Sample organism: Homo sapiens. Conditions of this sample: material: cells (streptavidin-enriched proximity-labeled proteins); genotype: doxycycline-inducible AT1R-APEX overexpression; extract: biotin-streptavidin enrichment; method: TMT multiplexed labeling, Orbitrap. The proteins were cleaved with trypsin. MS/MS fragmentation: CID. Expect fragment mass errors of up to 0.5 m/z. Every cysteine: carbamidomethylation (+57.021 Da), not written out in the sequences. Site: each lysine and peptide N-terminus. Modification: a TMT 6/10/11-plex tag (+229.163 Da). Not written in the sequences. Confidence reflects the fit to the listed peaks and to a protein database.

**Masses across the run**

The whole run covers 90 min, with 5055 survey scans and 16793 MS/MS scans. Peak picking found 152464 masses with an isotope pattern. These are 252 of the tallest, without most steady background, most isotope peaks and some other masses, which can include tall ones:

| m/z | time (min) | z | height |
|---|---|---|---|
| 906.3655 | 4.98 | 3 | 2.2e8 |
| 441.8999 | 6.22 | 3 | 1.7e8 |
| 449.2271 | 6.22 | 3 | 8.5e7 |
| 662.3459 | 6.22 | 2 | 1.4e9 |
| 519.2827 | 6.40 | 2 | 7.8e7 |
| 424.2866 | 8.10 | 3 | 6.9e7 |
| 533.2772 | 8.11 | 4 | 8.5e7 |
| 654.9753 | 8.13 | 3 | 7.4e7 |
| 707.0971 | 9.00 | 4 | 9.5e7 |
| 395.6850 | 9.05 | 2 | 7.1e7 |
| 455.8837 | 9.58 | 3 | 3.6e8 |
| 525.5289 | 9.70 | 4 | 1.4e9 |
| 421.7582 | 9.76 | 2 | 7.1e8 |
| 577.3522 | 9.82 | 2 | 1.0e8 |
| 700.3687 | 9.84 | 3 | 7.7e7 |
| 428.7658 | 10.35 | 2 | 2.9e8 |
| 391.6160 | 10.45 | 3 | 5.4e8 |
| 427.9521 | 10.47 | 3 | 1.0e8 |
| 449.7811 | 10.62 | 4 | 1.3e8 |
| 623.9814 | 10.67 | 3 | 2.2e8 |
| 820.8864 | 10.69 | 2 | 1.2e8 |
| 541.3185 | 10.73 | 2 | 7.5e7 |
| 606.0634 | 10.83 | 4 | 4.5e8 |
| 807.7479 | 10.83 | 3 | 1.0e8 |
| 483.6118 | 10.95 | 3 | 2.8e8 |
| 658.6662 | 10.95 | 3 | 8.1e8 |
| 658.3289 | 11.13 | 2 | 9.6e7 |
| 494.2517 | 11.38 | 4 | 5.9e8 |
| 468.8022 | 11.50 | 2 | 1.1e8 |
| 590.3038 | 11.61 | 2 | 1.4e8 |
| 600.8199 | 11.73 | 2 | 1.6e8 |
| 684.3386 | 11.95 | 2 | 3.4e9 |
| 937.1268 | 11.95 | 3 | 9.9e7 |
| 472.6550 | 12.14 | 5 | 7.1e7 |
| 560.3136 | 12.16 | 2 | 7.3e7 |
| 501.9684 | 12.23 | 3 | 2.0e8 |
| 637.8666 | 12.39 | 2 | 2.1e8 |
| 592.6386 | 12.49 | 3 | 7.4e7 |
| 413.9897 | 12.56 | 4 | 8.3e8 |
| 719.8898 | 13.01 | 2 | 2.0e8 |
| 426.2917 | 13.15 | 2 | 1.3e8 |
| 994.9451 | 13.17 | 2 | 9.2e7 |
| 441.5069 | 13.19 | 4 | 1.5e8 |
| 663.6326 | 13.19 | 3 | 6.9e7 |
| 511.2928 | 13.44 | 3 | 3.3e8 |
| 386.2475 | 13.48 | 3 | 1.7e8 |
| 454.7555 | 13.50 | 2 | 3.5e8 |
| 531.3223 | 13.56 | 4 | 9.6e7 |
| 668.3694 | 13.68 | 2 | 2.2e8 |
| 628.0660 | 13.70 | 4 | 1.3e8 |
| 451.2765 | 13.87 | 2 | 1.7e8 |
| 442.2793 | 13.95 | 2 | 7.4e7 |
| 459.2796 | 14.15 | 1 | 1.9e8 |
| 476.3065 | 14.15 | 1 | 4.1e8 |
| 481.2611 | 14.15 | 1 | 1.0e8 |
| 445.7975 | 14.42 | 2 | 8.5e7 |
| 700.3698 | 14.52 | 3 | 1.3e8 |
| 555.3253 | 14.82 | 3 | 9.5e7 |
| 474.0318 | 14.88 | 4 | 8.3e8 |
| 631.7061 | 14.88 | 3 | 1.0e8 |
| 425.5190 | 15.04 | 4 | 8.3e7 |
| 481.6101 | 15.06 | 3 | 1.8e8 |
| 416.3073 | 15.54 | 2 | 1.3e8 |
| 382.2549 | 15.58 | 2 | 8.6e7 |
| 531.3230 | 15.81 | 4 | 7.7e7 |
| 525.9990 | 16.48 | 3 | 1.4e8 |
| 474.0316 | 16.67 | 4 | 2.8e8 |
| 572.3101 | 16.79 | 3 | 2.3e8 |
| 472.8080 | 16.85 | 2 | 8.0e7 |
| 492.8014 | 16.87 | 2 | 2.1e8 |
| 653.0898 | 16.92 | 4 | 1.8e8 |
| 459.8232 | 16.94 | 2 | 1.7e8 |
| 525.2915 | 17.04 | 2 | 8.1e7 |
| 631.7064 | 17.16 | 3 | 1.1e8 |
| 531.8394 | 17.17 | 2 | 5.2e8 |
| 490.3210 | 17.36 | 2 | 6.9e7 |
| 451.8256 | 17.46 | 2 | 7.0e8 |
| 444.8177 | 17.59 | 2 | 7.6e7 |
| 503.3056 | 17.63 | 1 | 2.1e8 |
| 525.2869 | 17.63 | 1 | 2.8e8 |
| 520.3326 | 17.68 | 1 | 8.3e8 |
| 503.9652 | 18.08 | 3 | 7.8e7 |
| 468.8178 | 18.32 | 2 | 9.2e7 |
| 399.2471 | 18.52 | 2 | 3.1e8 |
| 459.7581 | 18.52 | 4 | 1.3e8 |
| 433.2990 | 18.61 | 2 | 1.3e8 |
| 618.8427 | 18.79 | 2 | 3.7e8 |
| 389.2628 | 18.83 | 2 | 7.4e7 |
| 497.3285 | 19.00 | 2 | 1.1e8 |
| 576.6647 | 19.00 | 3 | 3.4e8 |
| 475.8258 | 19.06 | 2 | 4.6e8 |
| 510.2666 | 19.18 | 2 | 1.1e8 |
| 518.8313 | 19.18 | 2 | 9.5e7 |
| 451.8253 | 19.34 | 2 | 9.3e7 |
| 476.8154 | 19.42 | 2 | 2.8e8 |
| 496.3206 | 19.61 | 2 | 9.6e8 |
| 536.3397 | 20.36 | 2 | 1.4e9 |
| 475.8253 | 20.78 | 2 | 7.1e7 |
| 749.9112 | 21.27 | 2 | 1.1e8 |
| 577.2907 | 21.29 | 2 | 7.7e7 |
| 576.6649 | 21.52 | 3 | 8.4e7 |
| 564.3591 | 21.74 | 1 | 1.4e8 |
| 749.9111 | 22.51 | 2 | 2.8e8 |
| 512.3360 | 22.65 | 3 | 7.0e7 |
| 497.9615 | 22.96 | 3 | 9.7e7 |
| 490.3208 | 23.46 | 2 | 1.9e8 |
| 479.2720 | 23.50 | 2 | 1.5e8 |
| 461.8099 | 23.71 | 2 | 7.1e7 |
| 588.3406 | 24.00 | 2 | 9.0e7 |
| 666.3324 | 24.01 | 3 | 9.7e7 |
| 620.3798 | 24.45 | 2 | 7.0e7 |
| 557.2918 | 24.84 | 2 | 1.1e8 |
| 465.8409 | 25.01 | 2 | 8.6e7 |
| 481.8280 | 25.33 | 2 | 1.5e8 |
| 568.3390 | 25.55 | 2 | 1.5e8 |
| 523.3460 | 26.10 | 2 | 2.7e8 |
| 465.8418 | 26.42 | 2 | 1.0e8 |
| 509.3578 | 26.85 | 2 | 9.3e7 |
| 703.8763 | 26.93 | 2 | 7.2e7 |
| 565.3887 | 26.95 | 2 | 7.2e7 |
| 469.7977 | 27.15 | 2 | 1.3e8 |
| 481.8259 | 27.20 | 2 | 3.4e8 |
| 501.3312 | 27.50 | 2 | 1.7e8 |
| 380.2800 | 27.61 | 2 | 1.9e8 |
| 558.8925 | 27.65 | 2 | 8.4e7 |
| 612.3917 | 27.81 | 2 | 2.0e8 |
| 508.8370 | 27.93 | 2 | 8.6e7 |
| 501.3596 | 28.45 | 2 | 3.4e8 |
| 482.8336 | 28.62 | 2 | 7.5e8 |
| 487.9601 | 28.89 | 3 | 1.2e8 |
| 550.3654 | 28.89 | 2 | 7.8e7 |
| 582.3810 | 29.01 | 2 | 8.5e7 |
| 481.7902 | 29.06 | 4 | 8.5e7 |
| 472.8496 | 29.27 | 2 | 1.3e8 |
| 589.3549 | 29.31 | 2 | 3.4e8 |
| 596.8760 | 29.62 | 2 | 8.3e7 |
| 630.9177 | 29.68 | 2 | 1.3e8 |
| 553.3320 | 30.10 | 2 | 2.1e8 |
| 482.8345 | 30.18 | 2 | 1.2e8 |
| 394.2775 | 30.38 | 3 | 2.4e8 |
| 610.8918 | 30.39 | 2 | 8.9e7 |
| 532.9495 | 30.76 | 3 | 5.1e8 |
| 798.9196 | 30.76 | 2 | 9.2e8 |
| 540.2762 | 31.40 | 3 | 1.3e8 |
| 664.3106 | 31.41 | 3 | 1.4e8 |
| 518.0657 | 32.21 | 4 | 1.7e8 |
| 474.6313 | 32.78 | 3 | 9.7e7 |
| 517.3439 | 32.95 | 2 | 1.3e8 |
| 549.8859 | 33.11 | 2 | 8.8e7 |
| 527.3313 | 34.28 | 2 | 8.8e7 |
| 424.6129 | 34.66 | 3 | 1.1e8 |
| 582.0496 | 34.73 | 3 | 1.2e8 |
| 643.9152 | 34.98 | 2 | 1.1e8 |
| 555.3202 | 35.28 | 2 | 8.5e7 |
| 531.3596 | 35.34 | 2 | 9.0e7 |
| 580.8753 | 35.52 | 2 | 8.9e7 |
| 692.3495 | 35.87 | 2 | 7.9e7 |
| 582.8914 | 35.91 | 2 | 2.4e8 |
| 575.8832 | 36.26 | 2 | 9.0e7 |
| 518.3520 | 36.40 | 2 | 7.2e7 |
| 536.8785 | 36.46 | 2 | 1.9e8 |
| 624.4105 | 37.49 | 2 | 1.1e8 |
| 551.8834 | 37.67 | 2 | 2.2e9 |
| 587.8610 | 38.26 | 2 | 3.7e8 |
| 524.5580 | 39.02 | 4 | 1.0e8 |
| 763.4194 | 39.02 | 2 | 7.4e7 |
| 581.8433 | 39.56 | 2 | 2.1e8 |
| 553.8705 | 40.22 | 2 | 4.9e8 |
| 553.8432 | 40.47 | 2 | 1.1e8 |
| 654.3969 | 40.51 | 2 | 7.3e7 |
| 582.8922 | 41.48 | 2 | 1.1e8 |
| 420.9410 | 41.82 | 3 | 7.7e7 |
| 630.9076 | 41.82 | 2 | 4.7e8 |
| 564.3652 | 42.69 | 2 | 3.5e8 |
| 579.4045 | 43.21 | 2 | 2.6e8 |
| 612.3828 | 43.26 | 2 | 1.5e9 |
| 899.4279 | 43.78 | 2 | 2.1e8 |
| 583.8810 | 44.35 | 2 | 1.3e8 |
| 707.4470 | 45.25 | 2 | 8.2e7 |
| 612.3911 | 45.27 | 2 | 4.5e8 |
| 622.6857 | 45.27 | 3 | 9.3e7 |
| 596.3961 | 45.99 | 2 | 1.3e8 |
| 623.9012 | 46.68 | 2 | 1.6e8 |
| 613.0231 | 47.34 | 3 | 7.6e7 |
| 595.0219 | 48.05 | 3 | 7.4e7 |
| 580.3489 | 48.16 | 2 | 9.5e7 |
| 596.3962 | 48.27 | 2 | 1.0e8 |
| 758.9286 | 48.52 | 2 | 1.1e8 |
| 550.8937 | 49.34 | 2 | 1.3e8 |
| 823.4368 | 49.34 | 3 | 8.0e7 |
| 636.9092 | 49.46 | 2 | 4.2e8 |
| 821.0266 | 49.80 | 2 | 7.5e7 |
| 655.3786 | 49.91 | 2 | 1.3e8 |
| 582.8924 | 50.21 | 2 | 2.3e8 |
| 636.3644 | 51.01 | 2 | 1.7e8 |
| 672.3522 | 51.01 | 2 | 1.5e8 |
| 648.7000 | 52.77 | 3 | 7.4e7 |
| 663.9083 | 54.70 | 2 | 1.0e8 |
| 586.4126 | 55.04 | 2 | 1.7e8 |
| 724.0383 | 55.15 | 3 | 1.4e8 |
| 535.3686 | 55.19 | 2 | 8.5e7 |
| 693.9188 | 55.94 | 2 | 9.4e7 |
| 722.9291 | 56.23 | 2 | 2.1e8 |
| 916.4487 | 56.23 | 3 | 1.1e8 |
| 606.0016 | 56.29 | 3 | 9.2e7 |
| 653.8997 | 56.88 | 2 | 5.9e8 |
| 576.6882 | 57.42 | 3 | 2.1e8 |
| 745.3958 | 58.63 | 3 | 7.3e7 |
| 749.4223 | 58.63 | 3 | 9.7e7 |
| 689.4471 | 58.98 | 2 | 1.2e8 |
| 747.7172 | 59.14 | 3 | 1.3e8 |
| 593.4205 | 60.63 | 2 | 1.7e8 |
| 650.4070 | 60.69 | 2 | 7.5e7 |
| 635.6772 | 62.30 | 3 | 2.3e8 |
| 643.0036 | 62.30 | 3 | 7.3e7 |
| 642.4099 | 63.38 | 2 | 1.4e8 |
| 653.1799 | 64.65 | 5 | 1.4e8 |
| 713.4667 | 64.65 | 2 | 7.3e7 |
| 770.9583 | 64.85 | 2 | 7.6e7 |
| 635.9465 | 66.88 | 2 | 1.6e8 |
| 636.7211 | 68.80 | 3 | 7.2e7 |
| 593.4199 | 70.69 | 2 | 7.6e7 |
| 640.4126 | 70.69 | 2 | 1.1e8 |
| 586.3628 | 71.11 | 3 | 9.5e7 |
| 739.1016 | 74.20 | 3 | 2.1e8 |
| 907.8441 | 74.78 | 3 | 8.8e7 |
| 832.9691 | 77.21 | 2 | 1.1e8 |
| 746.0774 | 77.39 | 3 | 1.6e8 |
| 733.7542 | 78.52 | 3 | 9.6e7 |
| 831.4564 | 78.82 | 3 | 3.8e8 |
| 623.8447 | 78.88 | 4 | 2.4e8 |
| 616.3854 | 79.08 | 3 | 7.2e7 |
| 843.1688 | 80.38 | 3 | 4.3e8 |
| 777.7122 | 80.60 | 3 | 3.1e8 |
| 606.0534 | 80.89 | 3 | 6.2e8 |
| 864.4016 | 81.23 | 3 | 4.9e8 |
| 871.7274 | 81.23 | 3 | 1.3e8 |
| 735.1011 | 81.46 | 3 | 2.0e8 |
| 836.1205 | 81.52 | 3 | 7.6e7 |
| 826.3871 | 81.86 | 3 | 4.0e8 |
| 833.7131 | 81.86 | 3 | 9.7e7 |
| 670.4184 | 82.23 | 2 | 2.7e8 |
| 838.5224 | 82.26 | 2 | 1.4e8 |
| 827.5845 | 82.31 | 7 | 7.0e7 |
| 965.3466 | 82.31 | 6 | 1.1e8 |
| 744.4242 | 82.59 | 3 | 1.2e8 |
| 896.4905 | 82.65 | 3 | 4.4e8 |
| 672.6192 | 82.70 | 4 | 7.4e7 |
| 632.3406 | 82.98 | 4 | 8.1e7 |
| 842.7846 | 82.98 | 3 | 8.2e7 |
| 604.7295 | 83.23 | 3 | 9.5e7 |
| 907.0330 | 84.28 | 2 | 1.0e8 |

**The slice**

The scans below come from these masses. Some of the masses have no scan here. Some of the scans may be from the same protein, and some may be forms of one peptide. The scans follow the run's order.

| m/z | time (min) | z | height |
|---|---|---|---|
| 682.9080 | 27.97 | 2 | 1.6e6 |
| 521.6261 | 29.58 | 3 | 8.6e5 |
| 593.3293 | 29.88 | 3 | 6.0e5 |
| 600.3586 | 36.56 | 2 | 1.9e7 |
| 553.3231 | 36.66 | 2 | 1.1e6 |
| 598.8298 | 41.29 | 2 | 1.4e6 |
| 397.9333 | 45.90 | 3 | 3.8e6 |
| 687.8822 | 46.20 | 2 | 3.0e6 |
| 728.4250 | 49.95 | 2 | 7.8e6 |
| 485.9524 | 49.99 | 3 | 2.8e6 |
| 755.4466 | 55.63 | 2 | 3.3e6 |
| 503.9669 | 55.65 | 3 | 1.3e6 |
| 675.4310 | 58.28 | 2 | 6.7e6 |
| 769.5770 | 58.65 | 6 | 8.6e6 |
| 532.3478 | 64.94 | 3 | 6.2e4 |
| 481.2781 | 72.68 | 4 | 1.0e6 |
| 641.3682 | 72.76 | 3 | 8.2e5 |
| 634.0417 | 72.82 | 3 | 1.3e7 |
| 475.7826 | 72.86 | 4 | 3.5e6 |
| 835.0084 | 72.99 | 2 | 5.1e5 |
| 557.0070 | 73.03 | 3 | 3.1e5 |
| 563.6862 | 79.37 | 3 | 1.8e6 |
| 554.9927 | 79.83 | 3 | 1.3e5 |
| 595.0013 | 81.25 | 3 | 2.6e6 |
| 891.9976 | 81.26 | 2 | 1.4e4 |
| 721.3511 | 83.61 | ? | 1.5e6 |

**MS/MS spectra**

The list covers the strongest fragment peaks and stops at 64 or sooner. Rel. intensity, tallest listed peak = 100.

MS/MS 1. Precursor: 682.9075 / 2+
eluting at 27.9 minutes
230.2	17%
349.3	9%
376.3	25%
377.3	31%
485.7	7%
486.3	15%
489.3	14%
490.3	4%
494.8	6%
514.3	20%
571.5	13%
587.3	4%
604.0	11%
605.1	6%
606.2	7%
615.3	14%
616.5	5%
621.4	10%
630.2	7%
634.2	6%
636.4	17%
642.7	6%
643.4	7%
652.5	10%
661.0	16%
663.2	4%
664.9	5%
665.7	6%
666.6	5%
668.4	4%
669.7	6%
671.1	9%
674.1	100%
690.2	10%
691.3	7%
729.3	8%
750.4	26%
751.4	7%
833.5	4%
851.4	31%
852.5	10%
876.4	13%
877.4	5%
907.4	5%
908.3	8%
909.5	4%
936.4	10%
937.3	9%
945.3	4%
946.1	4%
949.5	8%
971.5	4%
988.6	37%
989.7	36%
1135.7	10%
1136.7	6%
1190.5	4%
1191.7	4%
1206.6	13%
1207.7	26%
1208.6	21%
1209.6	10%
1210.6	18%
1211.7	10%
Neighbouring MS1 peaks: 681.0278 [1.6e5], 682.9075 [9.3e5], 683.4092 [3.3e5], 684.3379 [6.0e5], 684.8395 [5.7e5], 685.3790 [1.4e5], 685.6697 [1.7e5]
Fragment assignments: y1 at 376.3 | y2 at 489.3 | y3 at 636.4 | y4 at 750.4 | y5 at 851.4 | y6 at 988.6 | y6++ at 494.8 | b1 at 377.3 | b2 at 514.3 | b3 at 615.3 | b4 at 729.3 | b5 at 876.4 | y5-H2O at 833.5 | a1 at 349.3 | a2 at 486.3 | a3 at 587.3 | precursor-H2O++ at 674.1 | y2 13C at 490.3 | b3 13C at 616.5 | y4 13C at 751.4 | y5 13C at 852.5 | b5 13C at 877.4
First choice: FHTNFLK, very high, 99%
From: FERM, ARHGEF and pleckstrin domain-containing protein 1 (FARP1, Q9Y4F1)

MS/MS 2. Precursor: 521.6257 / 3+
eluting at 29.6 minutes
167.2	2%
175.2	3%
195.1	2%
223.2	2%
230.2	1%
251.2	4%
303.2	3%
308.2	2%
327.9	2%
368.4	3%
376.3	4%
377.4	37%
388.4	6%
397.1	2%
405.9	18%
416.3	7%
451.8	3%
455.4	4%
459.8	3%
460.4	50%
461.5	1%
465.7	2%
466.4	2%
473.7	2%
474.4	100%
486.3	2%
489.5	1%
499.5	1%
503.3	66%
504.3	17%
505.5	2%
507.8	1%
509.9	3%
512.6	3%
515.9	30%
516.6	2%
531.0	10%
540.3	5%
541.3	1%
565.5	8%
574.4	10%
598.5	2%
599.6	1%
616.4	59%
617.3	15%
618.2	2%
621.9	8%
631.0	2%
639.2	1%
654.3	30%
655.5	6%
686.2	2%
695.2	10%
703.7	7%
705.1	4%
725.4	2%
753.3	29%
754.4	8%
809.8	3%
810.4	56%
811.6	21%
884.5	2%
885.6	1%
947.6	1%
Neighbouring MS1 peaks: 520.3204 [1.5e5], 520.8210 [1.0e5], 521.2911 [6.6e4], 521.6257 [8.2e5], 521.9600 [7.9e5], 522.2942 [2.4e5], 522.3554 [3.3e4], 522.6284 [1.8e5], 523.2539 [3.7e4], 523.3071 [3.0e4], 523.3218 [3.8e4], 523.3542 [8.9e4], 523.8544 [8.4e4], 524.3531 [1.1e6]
Fragment assignments: y1 at 175.2 | y2 at 303.2 | y3 at 416.3 | y4 at 503.3 | y5 at 616.4 | y8++ at 455.4 | b2 at 540.3 | b3 at 654.3 | b6++ at 474.4 | b7++ at 531.0 | b8++ at 574.4 | b10++ at 695.2 | b9-H2O++ at 621.9 | y7++ or b5++ at 405.9 | y6 or b4 at 753.3 | y7 or b5 at 810.4 | precursor-H2O+++ at 515.9 | y4 13C at 504.3 | b2 13C at 541.3 | y5 13C at 617.3 | b3 13C at 655.5
First choice: FYNVGHLSIQR, very high, 99%
From: Vang-like protein 2 (VANGL2, Q9ULK5)

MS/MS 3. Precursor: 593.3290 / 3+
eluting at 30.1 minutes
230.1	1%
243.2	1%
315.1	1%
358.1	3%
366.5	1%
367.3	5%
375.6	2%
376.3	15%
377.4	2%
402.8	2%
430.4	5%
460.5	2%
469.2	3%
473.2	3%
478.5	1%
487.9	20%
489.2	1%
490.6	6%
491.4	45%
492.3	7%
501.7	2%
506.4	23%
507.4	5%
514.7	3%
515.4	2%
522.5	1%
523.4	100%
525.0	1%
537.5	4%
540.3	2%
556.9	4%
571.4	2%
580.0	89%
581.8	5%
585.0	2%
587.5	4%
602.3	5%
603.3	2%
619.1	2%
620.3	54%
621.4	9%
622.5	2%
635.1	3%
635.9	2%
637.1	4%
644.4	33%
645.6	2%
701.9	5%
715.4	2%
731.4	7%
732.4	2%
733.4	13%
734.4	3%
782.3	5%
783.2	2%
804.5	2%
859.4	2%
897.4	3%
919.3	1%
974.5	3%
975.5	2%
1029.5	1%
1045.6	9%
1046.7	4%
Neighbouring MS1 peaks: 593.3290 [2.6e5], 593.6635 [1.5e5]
Fragment assignments: y1 at 376.3 | y2 at 491.4 | y3 at 620.3 | y4 at 733.4 | y4++ at 367.3 | y5 at 804.5 | y9++ at 637.1 | b2 at 506.4 | b4 at 731.4 | b5 at 859.4 | b5++ at 430.4 | b6 at 974.5 | b6++ at 487.9 | b7 at 1045.6 | b7++ at 523.4 | b8++ at 580.0 | b9++ at 644.4 | b10++ at 701.9 | y2-H2O at 473.2 | y3-H2O at 602.3 | y1 13C at 377.4 | y2 13C at 492.3 | b2 13C at 507.4 | y3 13C at 621.4 | b4 13C at 732.4 | y4 13C at 734.4 | b6 13C at 975.5 | b7 13C at 1046.7
First choice: YIPQQDALEDK, very high, 99%
From: FERM, ARHGEF and pleckstrin domain-containing protein 1 (FARP1, Q9Y4F1)

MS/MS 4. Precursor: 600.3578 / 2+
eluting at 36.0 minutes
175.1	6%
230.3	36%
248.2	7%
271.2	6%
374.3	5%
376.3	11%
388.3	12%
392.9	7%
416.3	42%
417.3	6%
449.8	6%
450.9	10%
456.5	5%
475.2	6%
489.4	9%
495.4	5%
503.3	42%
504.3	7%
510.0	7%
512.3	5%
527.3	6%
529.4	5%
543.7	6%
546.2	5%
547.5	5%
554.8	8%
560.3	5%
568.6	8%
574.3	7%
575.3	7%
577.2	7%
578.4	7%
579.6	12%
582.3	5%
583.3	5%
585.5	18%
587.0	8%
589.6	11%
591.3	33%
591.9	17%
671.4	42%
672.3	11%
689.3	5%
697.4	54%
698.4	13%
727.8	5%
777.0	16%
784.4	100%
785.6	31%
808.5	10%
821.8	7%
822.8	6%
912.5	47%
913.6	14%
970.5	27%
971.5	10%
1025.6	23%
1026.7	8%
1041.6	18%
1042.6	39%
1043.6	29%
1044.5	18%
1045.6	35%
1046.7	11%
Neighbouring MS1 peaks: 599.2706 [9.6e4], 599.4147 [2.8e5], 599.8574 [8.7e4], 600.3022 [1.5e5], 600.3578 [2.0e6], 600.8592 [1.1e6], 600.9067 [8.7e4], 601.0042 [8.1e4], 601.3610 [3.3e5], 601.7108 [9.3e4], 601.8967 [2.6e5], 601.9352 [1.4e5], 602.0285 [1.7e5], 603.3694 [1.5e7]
Fragment assignments: none made
First choice: unknown

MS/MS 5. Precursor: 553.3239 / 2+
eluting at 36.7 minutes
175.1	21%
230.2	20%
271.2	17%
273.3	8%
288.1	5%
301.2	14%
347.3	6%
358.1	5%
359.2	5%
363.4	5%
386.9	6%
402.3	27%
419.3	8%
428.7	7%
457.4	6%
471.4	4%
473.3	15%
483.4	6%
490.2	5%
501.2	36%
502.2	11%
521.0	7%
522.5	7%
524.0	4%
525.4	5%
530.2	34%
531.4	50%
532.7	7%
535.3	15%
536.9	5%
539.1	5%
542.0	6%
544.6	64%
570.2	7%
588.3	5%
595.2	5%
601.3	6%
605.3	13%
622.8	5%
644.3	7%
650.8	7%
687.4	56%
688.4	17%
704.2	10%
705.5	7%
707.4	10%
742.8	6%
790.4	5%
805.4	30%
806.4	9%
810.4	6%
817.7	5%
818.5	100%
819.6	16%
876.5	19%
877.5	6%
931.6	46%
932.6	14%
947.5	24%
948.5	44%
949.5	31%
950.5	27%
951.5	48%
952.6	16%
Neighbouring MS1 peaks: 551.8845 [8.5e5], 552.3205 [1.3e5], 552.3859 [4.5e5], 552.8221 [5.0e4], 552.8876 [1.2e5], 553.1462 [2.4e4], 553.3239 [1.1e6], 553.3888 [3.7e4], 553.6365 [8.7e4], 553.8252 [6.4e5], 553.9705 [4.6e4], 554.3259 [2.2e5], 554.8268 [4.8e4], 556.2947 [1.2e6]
Fragment assignments: y1 at 175.1 | y2 at 288.1 | y3 at 419.3 | y4 at 605.3 | y6 at 805.4 | b1 at 301.2 | b2 at 402.3 | b3 at 501.2 | b4 at 687.4 | b5 at 818.5 | b6 at 931.6 | y2-NH3 at 271.2 | y4-NH3 at 588.3 | b3-H2O at 483.4 | a1 at 273.3 | a3 at 473.3 | a5 at 790.4 | precursor-H2O++ at 544.6 | b3 13C at 502.2 | b4 13C at 688.4 | y6 13C at 806.4 | b5 13C at 819.6 | b6 13C at 932.6
First choice: ATVWMLR, very high, 99%
From: Chondroitin sulfate proteoglycan 4 (CSPG4, Q6UVK1)

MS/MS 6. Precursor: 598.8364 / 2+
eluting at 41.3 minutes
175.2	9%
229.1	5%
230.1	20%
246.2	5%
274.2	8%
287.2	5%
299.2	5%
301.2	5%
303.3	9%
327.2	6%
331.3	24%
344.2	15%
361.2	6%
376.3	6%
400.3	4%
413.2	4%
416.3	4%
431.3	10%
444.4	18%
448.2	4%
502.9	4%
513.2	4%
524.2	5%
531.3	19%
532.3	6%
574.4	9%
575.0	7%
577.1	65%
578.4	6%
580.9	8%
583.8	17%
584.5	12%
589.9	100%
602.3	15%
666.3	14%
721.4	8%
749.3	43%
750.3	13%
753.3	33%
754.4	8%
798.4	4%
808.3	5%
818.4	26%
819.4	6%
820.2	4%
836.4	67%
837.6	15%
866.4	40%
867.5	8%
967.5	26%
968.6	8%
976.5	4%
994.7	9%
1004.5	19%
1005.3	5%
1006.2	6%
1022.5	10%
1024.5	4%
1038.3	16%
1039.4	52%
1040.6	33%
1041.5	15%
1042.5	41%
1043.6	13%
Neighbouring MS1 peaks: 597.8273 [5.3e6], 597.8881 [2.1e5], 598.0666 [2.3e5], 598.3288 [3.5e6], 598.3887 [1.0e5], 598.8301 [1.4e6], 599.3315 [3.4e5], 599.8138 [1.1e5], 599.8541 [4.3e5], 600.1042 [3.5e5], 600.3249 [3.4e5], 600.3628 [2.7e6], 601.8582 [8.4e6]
Fragment assignments: y1 at 175.2 | y2 at 361.2 | y3 at 448.2 | y5 at 666.3 | y6 at 753.3 | y7 at 866.4 | b1 at 331.3 | b2 at 444.4 | b3 at 531.3 | b4 at 602.3 | b5 at 749.3 | b6 at 836.4 | b7 at 1022.5 | y2-NH3 at 344.2 | b6-H2O at 818.4 | b7-H2O at 1004.5 | a1 at 303.3 | a2 at 416.3 | a4 at 574.4 | a5 at 721.4 | precursor-H2O++ at 589.9 | b3 13C at 532.3 | b5 13C at 750.3 | y6 13C at 754.4 | b6-H2O 13C at 819.4 | b6 13C at 837.6 | y7 13C at 867.5 | b7-H2O 13C at 1005.3
First choice: TLSAFSWR, very high, 99%
From: Chondroitin sulfate proteoglycan 4 (CSPG4, Q6UVK1)

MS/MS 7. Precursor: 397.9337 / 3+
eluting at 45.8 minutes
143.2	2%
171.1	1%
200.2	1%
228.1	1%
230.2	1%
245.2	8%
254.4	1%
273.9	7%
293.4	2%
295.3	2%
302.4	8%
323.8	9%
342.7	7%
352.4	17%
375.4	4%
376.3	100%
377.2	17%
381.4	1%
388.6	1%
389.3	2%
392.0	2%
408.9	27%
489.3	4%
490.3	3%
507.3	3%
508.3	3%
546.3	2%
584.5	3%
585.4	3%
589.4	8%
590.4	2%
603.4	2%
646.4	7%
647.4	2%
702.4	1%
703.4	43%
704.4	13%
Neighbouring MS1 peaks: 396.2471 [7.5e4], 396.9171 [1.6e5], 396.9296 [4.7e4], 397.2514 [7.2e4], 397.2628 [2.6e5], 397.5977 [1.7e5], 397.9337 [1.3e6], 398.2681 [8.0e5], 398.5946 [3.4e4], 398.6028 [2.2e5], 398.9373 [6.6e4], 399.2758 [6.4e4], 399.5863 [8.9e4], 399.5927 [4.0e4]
Fragment assignments: y1 at 376.3 | y2 at 489.3 | y2++ at 245.2 | y3 at 546.3 | y3++ at 273.9 | y4 at 603.4 | y4++ at 302.4 | b3 at 589.4 | b4 at 646.4 | b4++ at 323.8 | b5 at 703.4 | b5++ at 352.4 | b6++ at 408.9 | y1 13C at 377.2 | b3 13C at 590.4 | b4 13C at 647.4 | b5 13C at 704.4
First choice: IFVGGIK, low, 45%; alternatively LFVGGIK, low, 45%; alternatively LFVGGLK, very low, 10%
From: Heterogeneous nuclear ribonucleoproteins A2/B1 (HNRNPA2B1, P22626) (or a close relative)

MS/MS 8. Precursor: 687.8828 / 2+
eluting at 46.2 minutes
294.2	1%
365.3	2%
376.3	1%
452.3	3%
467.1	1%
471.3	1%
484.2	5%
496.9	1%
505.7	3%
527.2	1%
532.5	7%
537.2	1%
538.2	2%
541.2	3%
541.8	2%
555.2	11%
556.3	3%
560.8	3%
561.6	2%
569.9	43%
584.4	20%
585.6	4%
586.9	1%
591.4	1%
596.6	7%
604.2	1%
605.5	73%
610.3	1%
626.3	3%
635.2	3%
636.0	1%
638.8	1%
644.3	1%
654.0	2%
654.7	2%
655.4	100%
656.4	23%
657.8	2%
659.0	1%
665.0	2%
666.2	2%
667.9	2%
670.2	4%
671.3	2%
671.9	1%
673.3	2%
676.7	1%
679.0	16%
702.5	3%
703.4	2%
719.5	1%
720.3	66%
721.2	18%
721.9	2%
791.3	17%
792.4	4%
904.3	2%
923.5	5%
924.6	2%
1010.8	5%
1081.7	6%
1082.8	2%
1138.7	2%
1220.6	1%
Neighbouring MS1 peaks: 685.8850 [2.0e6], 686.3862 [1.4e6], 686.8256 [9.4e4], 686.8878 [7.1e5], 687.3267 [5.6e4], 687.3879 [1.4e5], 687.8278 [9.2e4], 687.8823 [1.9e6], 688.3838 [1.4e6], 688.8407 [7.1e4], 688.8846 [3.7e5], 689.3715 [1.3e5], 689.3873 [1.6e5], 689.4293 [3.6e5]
Fragment assignments: y5 at 452.3 | y8 at 720.3 | y9 at 791.3 | b3 at 584.4 | b4 at 655.4 | b7 at 923.5 | b8 at 1010.8 | b9 at 1081.7 | b10 at 1138.7 | y8-H2O at 702.5 | precursor-H2O++ at 679.0 | b3 13C at 585.6 | b4 13C at 656.4 | y8 13C at 721.2 | b7 13C at 924.6 | b9 13C at 1082.8
First choice: QLLAPGNSAGAF, very high, 99%
From: Tyrosine-protein kinase Lyn (LYN, P07948)

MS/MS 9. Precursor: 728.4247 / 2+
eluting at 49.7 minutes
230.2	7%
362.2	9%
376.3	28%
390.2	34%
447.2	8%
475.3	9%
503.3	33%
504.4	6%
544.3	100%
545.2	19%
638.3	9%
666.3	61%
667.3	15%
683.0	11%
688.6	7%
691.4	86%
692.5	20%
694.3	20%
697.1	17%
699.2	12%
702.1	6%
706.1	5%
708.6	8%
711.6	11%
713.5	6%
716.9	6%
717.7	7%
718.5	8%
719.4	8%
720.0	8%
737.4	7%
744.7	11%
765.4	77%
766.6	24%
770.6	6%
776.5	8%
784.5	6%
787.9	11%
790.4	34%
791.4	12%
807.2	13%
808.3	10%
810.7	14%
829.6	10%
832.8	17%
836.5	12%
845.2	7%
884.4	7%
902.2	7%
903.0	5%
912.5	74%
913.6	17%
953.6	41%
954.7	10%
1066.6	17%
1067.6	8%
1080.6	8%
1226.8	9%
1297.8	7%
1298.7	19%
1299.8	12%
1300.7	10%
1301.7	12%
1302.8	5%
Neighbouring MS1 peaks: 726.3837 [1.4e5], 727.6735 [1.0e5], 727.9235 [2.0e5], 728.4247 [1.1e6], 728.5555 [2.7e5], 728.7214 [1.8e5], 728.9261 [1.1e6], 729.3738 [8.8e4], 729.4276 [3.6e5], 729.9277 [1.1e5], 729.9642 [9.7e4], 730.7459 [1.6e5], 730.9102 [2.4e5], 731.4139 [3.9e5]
Fragment assignments: y1 at 376.3 | y2 at 447.2 | y3 at 544.3 | y4 at 691.4 | y5 at 790.4 | y6 at 953.6 | y7 at 1066.6 | b1 at 390.2 | b2 at 503.3 | b3 at 666.3 | b4 at 765.4 | b5 at 912.5 | b7 at 1080.6 | a1 at 362.2 | a2 at 475.3 | a3 at 638.3 | a4 at 737.4 | a5 at 884.4 | precursor-H2O++ at 719.4 | b2 13C at 504.4 | y3 13C at 545.2 | b3 13C at 667.3 | y4 13C at 692.5 | b4 13C at 766.6 | y5 13C at 791.4 | b5 13C at 913.6 | y6 13C at 954.7 | y7 13C at 1067.6
First choice: CLYVFPAK, very high, 99%
From: (E3-independent) E2 ubiquitin-conjugating enzyme (UBE2O, Q9C0C9)

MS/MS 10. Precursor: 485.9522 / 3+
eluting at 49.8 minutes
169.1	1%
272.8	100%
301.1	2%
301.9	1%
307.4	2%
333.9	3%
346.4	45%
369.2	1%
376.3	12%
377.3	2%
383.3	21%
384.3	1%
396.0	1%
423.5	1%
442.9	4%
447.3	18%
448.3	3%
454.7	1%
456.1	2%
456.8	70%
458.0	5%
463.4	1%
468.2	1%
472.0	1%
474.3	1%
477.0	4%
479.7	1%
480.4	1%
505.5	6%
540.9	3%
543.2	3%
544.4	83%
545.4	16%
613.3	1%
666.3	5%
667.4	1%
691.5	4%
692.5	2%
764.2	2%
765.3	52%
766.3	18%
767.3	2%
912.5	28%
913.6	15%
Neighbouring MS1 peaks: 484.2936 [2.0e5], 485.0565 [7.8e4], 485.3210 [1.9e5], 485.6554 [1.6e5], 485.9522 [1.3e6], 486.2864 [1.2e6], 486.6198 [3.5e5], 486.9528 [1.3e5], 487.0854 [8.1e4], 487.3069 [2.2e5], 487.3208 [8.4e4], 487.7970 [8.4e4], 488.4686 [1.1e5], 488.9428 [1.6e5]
The same neutral mass as scan 9, at another charge and at about the same time. Shared peaks include that scan's b3, b4, b5, y1, y2, y3 and y4.
Fragment assignments: y1 at 376.3 | y2 at 447.3 | y3 at 544.4 | y3++ at 272.8 | y4 at 691.5 | y4++ at 346.4 | b3 at 666.3 | b4 at 765.3 | b4++ at 383.3 | b5 at 912.5 | b5++ at 456.8 | b6++ at 505.5 | b7++ at 540.9 | y1 13C at 377.3 | y2 13C at 448.3 | y3 13C at 545.4 | b3 13C at 667.4 | y4 13C at 692.5 | b4 13C at 766.3 | b5 13C at 913.6
First choice: CLYVFPAK, very high, 99%
From: (E3-independent) E2 ubiquitin-conjugating enzyme (UBE2O, Q9C0C9)

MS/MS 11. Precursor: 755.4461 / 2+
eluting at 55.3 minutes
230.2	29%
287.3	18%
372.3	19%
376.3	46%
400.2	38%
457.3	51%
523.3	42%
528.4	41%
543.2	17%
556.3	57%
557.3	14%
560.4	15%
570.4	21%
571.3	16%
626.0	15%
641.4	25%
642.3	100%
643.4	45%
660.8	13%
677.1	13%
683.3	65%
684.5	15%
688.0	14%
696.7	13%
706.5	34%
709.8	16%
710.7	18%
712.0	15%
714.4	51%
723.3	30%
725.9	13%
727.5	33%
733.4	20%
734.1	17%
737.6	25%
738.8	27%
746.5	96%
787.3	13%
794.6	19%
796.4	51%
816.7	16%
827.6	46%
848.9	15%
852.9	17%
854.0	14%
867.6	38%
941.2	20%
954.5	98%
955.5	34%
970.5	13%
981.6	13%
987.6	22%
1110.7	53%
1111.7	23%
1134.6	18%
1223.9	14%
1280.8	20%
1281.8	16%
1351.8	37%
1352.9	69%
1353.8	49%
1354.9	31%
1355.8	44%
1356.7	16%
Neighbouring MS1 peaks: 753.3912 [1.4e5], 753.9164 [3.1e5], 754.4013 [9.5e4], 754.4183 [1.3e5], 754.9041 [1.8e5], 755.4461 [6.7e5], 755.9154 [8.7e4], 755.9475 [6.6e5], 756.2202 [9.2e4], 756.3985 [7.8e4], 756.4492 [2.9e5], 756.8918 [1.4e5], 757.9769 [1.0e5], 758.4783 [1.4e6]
Fragment assignments: y1 at 376.3 | y2 at 523.3 | y3 at 683.3 | y4 at 796.4 | y5 at 867.6 | y6 at 954.5 | y8 at 1110.7 | b1 at 287.3 | b2 at 400.2 | b3 at 457.3 | b4 at 556.3 | b6 at 714.4 | b7 at 827.6 | b8 at 987.6 | b9 at 1134.6 | a2 at 372.3 | a4 at 528.4 | precursor-H2O++ at 746.5 | b4 13C at 557.3 | y3 13C at 684.5 | y6 13C at 955.5 | y8 13C at 1111.7
First choice: GLGVSALCFK, very high, 99%
From: tRNA (34-2'-O)-methyltransferase regulator WDR6 (WDR6, Q9NNW5)

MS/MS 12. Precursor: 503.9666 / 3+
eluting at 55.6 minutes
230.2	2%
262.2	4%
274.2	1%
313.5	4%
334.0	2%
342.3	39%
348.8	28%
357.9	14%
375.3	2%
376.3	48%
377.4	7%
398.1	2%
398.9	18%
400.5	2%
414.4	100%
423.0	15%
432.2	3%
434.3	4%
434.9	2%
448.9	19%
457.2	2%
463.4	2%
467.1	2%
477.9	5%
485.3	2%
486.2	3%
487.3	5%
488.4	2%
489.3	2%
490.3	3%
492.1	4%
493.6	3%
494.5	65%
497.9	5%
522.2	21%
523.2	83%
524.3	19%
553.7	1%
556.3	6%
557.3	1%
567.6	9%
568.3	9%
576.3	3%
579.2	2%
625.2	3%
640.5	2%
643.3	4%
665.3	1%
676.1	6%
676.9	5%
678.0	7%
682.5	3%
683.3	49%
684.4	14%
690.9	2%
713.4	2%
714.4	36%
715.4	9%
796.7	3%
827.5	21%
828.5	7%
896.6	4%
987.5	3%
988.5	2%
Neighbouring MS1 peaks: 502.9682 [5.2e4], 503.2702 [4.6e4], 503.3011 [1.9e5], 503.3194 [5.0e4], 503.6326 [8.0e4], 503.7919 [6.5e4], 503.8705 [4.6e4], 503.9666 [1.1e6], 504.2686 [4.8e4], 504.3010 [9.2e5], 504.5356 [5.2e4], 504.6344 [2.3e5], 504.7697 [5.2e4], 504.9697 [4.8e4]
Same neutral mass as scan 11, in a different charge state and at about the same time. Recurring here: scan 11's b3, b4, b6, b7, b8, y1, y2 and y3.
Fragment assignments: y1 at 376.3 | y2 at 523.2 | y2++ at 262.2 | y3 at 683.3 | y3++ at 342.3 | y4++ at 398.9 | y5++ at 434.3 | y6++ at 477.9 | b3 at 457.2 | b4 at 556.3 | b5 at 643.3 | b6 at 714.4 | b6++ at 357.9 | b7 at 827.5 | b7++ at 414.4 | b8 at 987.5 | b8++ at 494.5 | b9++ at 567.6 | b6-H2O++ at 348.8 | b8-H2O++ at 485.3 | y1 13C at 377.4 | y2 13C at 524.3 | b4 13C at 557.3 | y3 13C at 684.4 | b6 13C at 715.4 | b7 13C at 828.5 | b8 13C at 988.5
First choice: GLGVSALCFK, very high, 99%
From: tRNA (34-2'-O)-methyltransferase regulator WDR6 (WDR6, Q9NNW5)

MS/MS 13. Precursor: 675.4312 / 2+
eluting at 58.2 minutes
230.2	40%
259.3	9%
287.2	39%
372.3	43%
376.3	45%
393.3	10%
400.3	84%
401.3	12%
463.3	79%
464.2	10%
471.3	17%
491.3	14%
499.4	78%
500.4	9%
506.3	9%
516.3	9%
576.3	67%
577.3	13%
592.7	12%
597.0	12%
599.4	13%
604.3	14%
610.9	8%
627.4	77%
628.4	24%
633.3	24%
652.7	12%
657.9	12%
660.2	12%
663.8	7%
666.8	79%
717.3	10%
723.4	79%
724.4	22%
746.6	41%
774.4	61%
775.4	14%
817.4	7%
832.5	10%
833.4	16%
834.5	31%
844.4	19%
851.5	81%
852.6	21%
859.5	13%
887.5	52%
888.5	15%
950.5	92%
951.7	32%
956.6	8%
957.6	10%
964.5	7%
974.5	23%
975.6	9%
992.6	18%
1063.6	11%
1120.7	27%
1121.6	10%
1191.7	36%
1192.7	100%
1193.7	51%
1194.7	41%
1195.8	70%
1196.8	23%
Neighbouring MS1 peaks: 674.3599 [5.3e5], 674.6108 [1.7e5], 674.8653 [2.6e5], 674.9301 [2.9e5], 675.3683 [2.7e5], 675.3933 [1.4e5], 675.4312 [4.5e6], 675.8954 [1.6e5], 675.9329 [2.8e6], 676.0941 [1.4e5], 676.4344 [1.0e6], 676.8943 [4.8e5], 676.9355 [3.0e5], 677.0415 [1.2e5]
Fragment assignments: y1 at 376.3 | y4 at 633.3 | y5 at 746.6 | y6 at 859.5 | b2 at 491.3 | b3 at 604.3 | b4 at 717.3 | b5 at 774.4 | b7 at 974.5 | y2-H2O at 471.3 | b6-NH3 at 844.4 | b7-H2O at 956.6 | b7-NH3 at 957.6 | a2 at 463.3 | y3 or a3 at 576.3 | precursor-H2O++ at 666.8 | b5 13C at 775.4 | b7 13C at 975.6
First choice: NFILGSLK, high, 95%
From: Very large A-kinase anchor protein (CRYBG3, Q68DQ2)

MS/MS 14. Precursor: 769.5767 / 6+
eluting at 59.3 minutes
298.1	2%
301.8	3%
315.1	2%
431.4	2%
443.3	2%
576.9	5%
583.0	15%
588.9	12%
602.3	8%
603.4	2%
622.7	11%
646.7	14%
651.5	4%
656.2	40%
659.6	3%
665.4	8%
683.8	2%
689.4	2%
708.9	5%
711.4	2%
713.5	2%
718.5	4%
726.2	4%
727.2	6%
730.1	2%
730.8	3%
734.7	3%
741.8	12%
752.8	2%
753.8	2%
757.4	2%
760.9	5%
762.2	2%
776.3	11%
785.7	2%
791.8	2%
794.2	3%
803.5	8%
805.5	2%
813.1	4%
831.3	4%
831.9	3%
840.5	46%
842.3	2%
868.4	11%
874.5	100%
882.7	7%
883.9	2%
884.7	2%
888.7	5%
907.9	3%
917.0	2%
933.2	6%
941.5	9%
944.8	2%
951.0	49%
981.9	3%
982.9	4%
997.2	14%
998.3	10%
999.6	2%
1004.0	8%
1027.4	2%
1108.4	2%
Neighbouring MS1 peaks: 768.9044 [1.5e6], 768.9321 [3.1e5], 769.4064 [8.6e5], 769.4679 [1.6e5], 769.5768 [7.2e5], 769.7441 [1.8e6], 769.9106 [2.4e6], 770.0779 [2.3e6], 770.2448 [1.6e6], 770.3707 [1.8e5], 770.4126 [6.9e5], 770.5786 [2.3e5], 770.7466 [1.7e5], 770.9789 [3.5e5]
Fragment assignments: none made
First choice: no reliable match

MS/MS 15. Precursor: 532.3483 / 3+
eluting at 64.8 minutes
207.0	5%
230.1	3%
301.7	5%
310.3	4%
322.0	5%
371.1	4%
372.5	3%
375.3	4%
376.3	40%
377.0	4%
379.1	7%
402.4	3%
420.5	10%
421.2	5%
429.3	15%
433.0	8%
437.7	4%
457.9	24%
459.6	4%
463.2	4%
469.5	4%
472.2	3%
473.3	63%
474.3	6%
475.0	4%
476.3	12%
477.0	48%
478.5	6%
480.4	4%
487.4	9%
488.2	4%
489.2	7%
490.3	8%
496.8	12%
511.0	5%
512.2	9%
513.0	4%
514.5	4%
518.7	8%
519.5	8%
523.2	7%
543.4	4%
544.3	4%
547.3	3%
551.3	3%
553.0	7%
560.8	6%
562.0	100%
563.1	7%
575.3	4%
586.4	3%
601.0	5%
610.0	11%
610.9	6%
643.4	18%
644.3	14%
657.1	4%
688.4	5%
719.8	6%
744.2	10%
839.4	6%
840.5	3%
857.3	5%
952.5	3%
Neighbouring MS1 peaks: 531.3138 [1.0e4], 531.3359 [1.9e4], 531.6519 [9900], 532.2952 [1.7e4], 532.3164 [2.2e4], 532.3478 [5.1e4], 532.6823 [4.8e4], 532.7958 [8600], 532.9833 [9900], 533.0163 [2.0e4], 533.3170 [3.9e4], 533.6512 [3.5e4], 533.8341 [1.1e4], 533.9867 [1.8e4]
Fragment assignments: y1 at 376.3 | y2 at 473.3 | b3 at 544.3 | b6++ at 420.5 | b9++ at 562.0 | y3-H2O at 512.2 | y7++ or b7++ at 477.0 | y4 or b4 at 643.4 | y2 13C at 474.3
First choice: SNIVPVLLGPK, high, 95%
From: Interleukin-18 receptor 1 (IL18R1, Q13478)

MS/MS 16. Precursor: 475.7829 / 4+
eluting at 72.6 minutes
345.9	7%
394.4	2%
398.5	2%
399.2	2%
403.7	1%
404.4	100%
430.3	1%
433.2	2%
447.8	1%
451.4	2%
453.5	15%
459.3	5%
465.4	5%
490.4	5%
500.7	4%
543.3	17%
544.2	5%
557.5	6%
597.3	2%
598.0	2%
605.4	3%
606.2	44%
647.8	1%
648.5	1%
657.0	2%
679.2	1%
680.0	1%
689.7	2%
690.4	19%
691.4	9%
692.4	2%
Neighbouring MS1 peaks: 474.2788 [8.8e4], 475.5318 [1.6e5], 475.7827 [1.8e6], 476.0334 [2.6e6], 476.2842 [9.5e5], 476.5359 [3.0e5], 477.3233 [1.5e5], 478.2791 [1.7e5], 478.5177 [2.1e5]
Fragment assignments: y7++ at 557.5 | y8++ at 606.2 | y8+++ at 404.4 | y9+++ at 453.5 | b3 at 543.3 | b4 at 690.4 | b3 13C at 544.2 | b4 13C at 691.4
First choice: SLIFPNFEPLHK, high, 90%
From: FERM, ARHGEF and pleckstrin domain-containing protein 1 (FARP1, Q9Y4F1)

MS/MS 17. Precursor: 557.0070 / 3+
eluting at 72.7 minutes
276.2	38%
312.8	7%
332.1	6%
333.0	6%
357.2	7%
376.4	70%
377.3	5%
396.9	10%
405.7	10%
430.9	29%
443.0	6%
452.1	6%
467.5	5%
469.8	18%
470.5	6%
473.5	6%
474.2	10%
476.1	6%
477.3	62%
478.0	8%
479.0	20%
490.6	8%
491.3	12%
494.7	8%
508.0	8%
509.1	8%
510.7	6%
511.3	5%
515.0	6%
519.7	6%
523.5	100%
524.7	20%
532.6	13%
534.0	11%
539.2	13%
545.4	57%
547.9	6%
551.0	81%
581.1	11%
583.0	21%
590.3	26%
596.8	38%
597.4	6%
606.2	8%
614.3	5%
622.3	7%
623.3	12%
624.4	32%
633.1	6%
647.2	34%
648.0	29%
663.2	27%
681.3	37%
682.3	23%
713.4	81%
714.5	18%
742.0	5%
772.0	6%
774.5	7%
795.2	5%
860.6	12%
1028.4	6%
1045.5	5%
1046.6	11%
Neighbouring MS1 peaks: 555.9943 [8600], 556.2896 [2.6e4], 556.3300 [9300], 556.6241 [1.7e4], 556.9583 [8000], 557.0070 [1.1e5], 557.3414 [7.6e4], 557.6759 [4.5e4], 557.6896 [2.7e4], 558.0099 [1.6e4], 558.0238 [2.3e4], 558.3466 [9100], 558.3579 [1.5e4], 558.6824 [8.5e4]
Fragment assignments: y1 at 376.4 | y2 at 477.3 | y3 at 624.4 | y3++ at 312.8 | y4 at 681.3 | y6++ at 479.0 | b4 at 614.3 | b5 at 713.4 | b6 at 860.6 | b6++ at 430.9 | b7++ at 494.7 | b8 at 1045.5 | b8++ at 523.5 | b9++ at 596.8 | b10++ at 647.2 | y6-H2O++ at 469.8 | precursor-H2O+++ at 551.0 | y1 13C at 377.3 | b5 13C at 714.5
First choice: TGILVFQGFTK, very high, 99%
From: FERM, ARHGEF and pleckstrin domain-containing protein 1 (FARP1, Q9Y4F1)

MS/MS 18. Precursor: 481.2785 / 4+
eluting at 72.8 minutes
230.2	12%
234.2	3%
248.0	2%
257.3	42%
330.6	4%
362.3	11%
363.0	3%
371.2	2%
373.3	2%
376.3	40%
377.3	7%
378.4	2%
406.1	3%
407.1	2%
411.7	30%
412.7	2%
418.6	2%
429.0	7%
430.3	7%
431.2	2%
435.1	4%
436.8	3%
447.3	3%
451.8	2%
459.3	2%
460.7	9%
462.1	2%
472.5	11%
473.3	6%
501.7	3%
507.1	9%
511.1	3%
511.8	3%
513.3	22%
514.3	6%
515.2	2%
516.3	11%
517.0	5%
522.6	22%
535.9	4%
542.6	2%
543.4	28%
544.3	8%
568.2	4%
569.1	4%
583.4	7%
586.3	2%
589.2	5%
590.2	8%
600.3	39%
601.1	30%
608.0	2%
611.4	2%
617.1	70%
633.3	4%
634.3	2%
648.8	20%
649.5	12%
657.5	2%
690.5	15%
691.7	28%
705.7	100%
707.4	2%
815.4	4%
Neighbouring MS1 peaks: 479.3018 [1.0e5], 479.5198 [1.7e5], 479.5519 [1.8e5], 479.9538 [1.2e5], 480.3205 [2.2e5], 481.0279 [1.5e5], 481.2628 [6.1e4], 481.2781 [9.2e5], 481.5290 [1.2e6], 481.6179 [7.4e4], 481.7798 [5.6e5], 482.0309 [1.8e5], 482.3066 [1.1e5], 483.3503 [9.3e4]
Compared with scan 16, this peptide measures about 21.98 Da heavier. Recurring here: that scan's b3 and b4. Shifted by that mass, divided by the ion's charge: that scan's y8++ to 617.1, y8+++ to 411.7, y9+++ to 460.7.
Fragment assignments: y1 at 376.3 | y2 at 513.3 | y2++ at 257.3 | y4++ at 362.3 | y8++ at 617.1 | y8+++ at 411.7 | y9+++ at 460.7 | b2 at 430.3 | b3 at 543.4 | b4 at 690.5 | b8++ at 600.3 | b9++ at 648.8 | b10++ at 705.7 | y1 13C at 377.3 | b2 13C at 431.2 | y2 13C at 514.3 | b3 13C at 544.3
First choice: SLIFPNFEPLHK with a sodium ion in place of a proton (+21.982 Da) (unlocalised), high, 90%
From: FERM, ARHGEF and pleckstrin domain-containing protein 1 (FARP1, Q9Y4F1)

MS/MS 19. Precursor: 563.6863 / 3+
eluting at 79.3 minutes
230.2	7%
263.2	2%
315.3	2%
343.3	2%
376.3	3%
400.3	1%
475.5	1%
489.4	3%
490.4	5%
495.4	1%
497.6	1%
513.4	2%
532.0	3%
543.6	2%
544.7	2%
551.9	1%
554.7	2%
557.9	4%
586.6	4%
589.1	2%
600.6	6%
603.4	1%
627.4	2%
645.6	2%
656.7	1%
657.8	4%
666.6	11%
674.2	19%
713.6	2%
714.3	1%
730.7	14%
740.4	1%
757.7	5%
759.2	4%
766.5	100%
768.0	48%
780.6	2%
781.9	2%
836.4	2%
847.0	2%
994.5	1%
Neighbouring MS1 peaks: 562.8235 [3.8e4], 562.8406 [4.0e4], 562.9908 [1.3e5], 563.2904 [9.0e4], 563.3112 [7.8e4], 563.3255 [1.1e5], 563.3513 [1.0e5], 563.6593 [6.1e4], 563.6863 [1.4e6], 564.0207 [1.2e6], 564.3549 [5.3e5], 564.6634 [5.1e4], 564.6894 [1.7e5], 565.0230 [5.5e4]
Fragment assignments: y1 at 376.3 | y2 at 489.4 | y7++ at 532.0 | y8++ at 589.1 | y10++ at 674.2 | b1 at 343.3 | b8++ at 544.7 | b10++ at 657.8 | precursor-H2O+++ at 557.9
First choice: LGINEPPHLLK, very high, 99%
From: Very large A-kinase anchor protein (CRYBG3, Q68DQ2)

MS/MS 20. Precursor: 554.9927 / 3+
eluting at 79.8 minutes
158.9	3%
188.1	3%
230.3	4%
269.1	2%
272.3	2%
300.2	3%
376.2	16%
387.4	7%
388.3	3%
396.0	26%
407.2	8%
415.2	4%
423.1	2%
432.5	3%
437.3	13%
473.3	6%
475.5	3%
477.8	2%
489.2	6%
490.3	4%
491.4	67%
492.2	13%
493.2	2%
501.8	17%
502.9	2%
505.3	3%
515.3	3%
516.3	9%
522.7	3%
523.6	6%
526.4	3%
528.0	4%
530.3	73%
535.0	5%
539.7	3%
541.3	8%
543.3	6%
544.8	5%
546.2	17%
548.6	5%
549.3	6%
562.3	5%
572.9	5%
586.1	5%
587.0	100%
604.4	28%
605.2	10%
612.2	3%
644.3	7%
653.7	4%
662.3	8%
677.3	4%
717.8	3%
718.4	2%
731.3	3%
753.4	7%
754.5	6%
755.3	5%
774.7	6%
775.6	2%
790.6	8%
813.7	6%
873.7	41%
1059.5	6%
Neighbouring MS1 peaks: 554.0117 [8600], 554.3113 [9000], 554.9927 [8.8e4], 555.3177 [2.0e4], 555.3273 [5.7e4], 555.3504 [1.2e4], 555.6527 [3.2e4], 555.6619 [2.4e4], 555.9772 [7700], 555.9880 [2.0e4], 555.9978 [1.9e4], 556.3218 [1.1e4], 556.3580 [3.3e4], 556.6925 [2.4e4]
Fragment assignments: y1 at 376.2 | y2 at 491.4 | y4 at 790.6 | y4++ at 396.0 | b5 at 774.7 | b6 at 873.7 | b6++ at 437.3 | b8++ at 587.0 | b7++ or y7++ at 530.3 | y3 or b3 at 604.4 | y2 13C at 492.2 | b5 13C at 775.6
First choice: LTCLGVWLDK, very high, 99%
From: p21-activated protein kinase-interacting protein 1 (PAK1IP1, Q9NWT1)

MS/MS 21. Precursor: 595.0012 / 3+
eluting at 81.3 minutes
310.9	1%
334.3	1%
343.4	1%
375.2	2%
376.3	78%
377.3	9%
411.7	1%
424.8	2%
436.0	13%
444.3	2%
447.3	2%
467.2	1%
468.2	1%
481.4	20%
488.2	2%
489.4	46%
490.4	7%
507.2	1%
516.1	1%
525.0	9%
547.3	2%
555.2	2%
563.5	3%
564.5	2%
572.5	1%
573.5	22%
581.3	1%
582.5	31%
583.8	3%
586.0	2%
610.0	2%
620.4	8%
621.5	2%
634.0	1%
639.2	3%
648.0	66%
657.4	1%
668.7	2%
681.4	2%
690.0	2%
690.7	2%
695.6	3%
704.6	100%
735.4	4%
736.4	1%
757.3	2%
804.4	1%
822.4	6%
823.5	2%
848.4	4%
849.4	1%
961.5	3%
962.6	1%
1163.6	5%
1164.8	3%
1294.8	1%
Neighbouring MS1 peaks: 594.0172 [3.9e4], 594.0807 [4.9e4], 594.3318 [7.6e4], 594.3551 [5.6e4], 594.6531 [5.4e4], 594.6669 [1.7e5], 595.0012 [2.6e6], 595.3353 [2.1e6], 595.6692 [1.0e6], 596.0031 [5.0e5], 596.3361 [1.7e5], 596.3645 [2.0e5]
Fragment assignments: y1 at 376.3 | y2 at 489.4 | y3 at 620.4 | y4 at 735.4 | y5 at 822.4 | b2 at 444.3 | b5 at 848.4 | b5++ at 424.8 | b6 at 961.5 | b6++ at 481.4 | b7++ at 525.0 | b8 at 1163.6 | b8++ at 582.5 | b9++ at 648.0 | b10++ at 704.6 | b8-H2O++ at 573.5 | b10-H2O++ at 695.6 | a3 at 563.5 | y1 13C at 377.3 | y2 13C at 490.4 | y3 13C at 621.5 | y4 13C at 736.4 | y5 13C at 823.5 | b5 13C at 849.4 | b6 13C at 962.6
First choice: ITFPCISDMIK, very high, 99%
From: Tyrosine-protein kinase Lyn (LYN, P07948)

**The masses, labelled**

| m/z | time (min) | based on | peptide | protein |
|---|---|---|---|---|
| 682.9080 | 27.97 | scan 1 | FHTNFLK | FARP1 |
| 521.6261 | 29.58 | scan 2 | FYNVGHLSIQR | VANGL2 |
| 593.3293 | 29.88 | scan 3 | YIPQQDALEDK | FARP1 |
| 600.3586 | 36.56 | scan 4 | unassigned | - |
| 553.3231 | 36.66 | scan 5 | ATVWMLR | CSPG4 |
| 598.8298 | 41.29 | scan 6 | TLSAFSWR | CSPG4 |
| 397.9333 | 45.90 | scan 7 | IFVGGIK (I or L uncertain) | HNRNPA2B1 (or a close relative) |
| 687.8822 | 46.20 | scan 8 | QLLAPGNSAGAF | LYN |
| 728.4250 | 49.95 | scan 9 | CLYVFPAK | UBE2O |
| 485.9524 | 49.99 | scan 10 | CLYVFPAK | UBE2O |
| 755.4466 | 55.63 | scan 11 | GLGVSALCFK | WDR6 |
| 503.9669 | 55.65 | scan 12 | GLGVSALCFK | WDR6 |
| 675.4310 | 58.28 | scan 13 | NFILGSLK | CRYBG3 |
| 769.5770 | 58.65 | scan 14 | unassigned | - |
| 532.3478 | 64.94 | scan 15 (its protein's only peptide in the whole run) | SNIVPVLLGPK | IL18R1 (rests on one peptide) |
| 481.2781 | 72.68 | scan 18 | SLIFPNFEPLHK plus a sodium ion in place of a proton (+21.982 Da), site not determined | FARP1 |
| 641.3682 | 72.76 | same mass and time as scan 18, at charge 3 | SLIFPNFEPLHK, carrying a sodium ion in place of a proton (+21.982 Da) at an undetermined site | FARP1 |
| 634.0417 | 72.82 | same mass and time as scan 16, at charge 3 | SLIFPNFEPLHK | FARP1 |
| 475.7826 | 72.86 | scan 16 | SLIFPNFEPLHK | FARP1 |
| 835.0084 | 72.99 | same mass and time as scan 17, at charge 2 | TGILVFQGFTK | FARP1 |
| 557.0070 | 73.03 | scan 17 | TGILVFQGFTK | FARP1 |
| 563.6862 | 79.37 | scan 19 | LGINEPPHLLK | CRYBG3 |
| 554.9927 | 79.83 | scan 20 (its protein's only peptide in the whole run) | LTCLGVWLDK | PAK1IP1 (rests on one peptide) |
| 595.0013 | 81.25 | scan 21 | ITFPCISDMIK | LYN |
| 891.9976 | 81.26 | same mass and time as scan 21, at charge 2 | ITFPCISDMIK | LYN |
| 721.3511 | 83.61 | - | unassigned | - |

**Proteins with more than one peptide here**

- Scans 1, 3, 16, 17 and 18: 4 peptides of FERM, ARHGEF and pleckstrin domain-containing protein 1 (FARP1, Q9Y4F1). These scans cover residues 185-195, 247-257 and 582-600 of its 1045 residues.
- Scans 5 and 6: 2 peptides of Chondroitin sulfate proteoglycan 4 (CSPG4, Q6UVK1). These scans cover residues 782-788 and 1416-1423 of its 2322 residues.
- Scans 8 and 21: 2 peptides of Tyrosine-protein kinase Lyn (LYN, P07948). These scans cover residues 142-153 and 199-209 of its 512 residues.
- Scans 13 and 19: 2 peptides of Very large A-kinase anchor protein (CRYBG3, Q68DQ2). These scans cover residues 2373-2380 and 2660-2670 of its 2970 residues.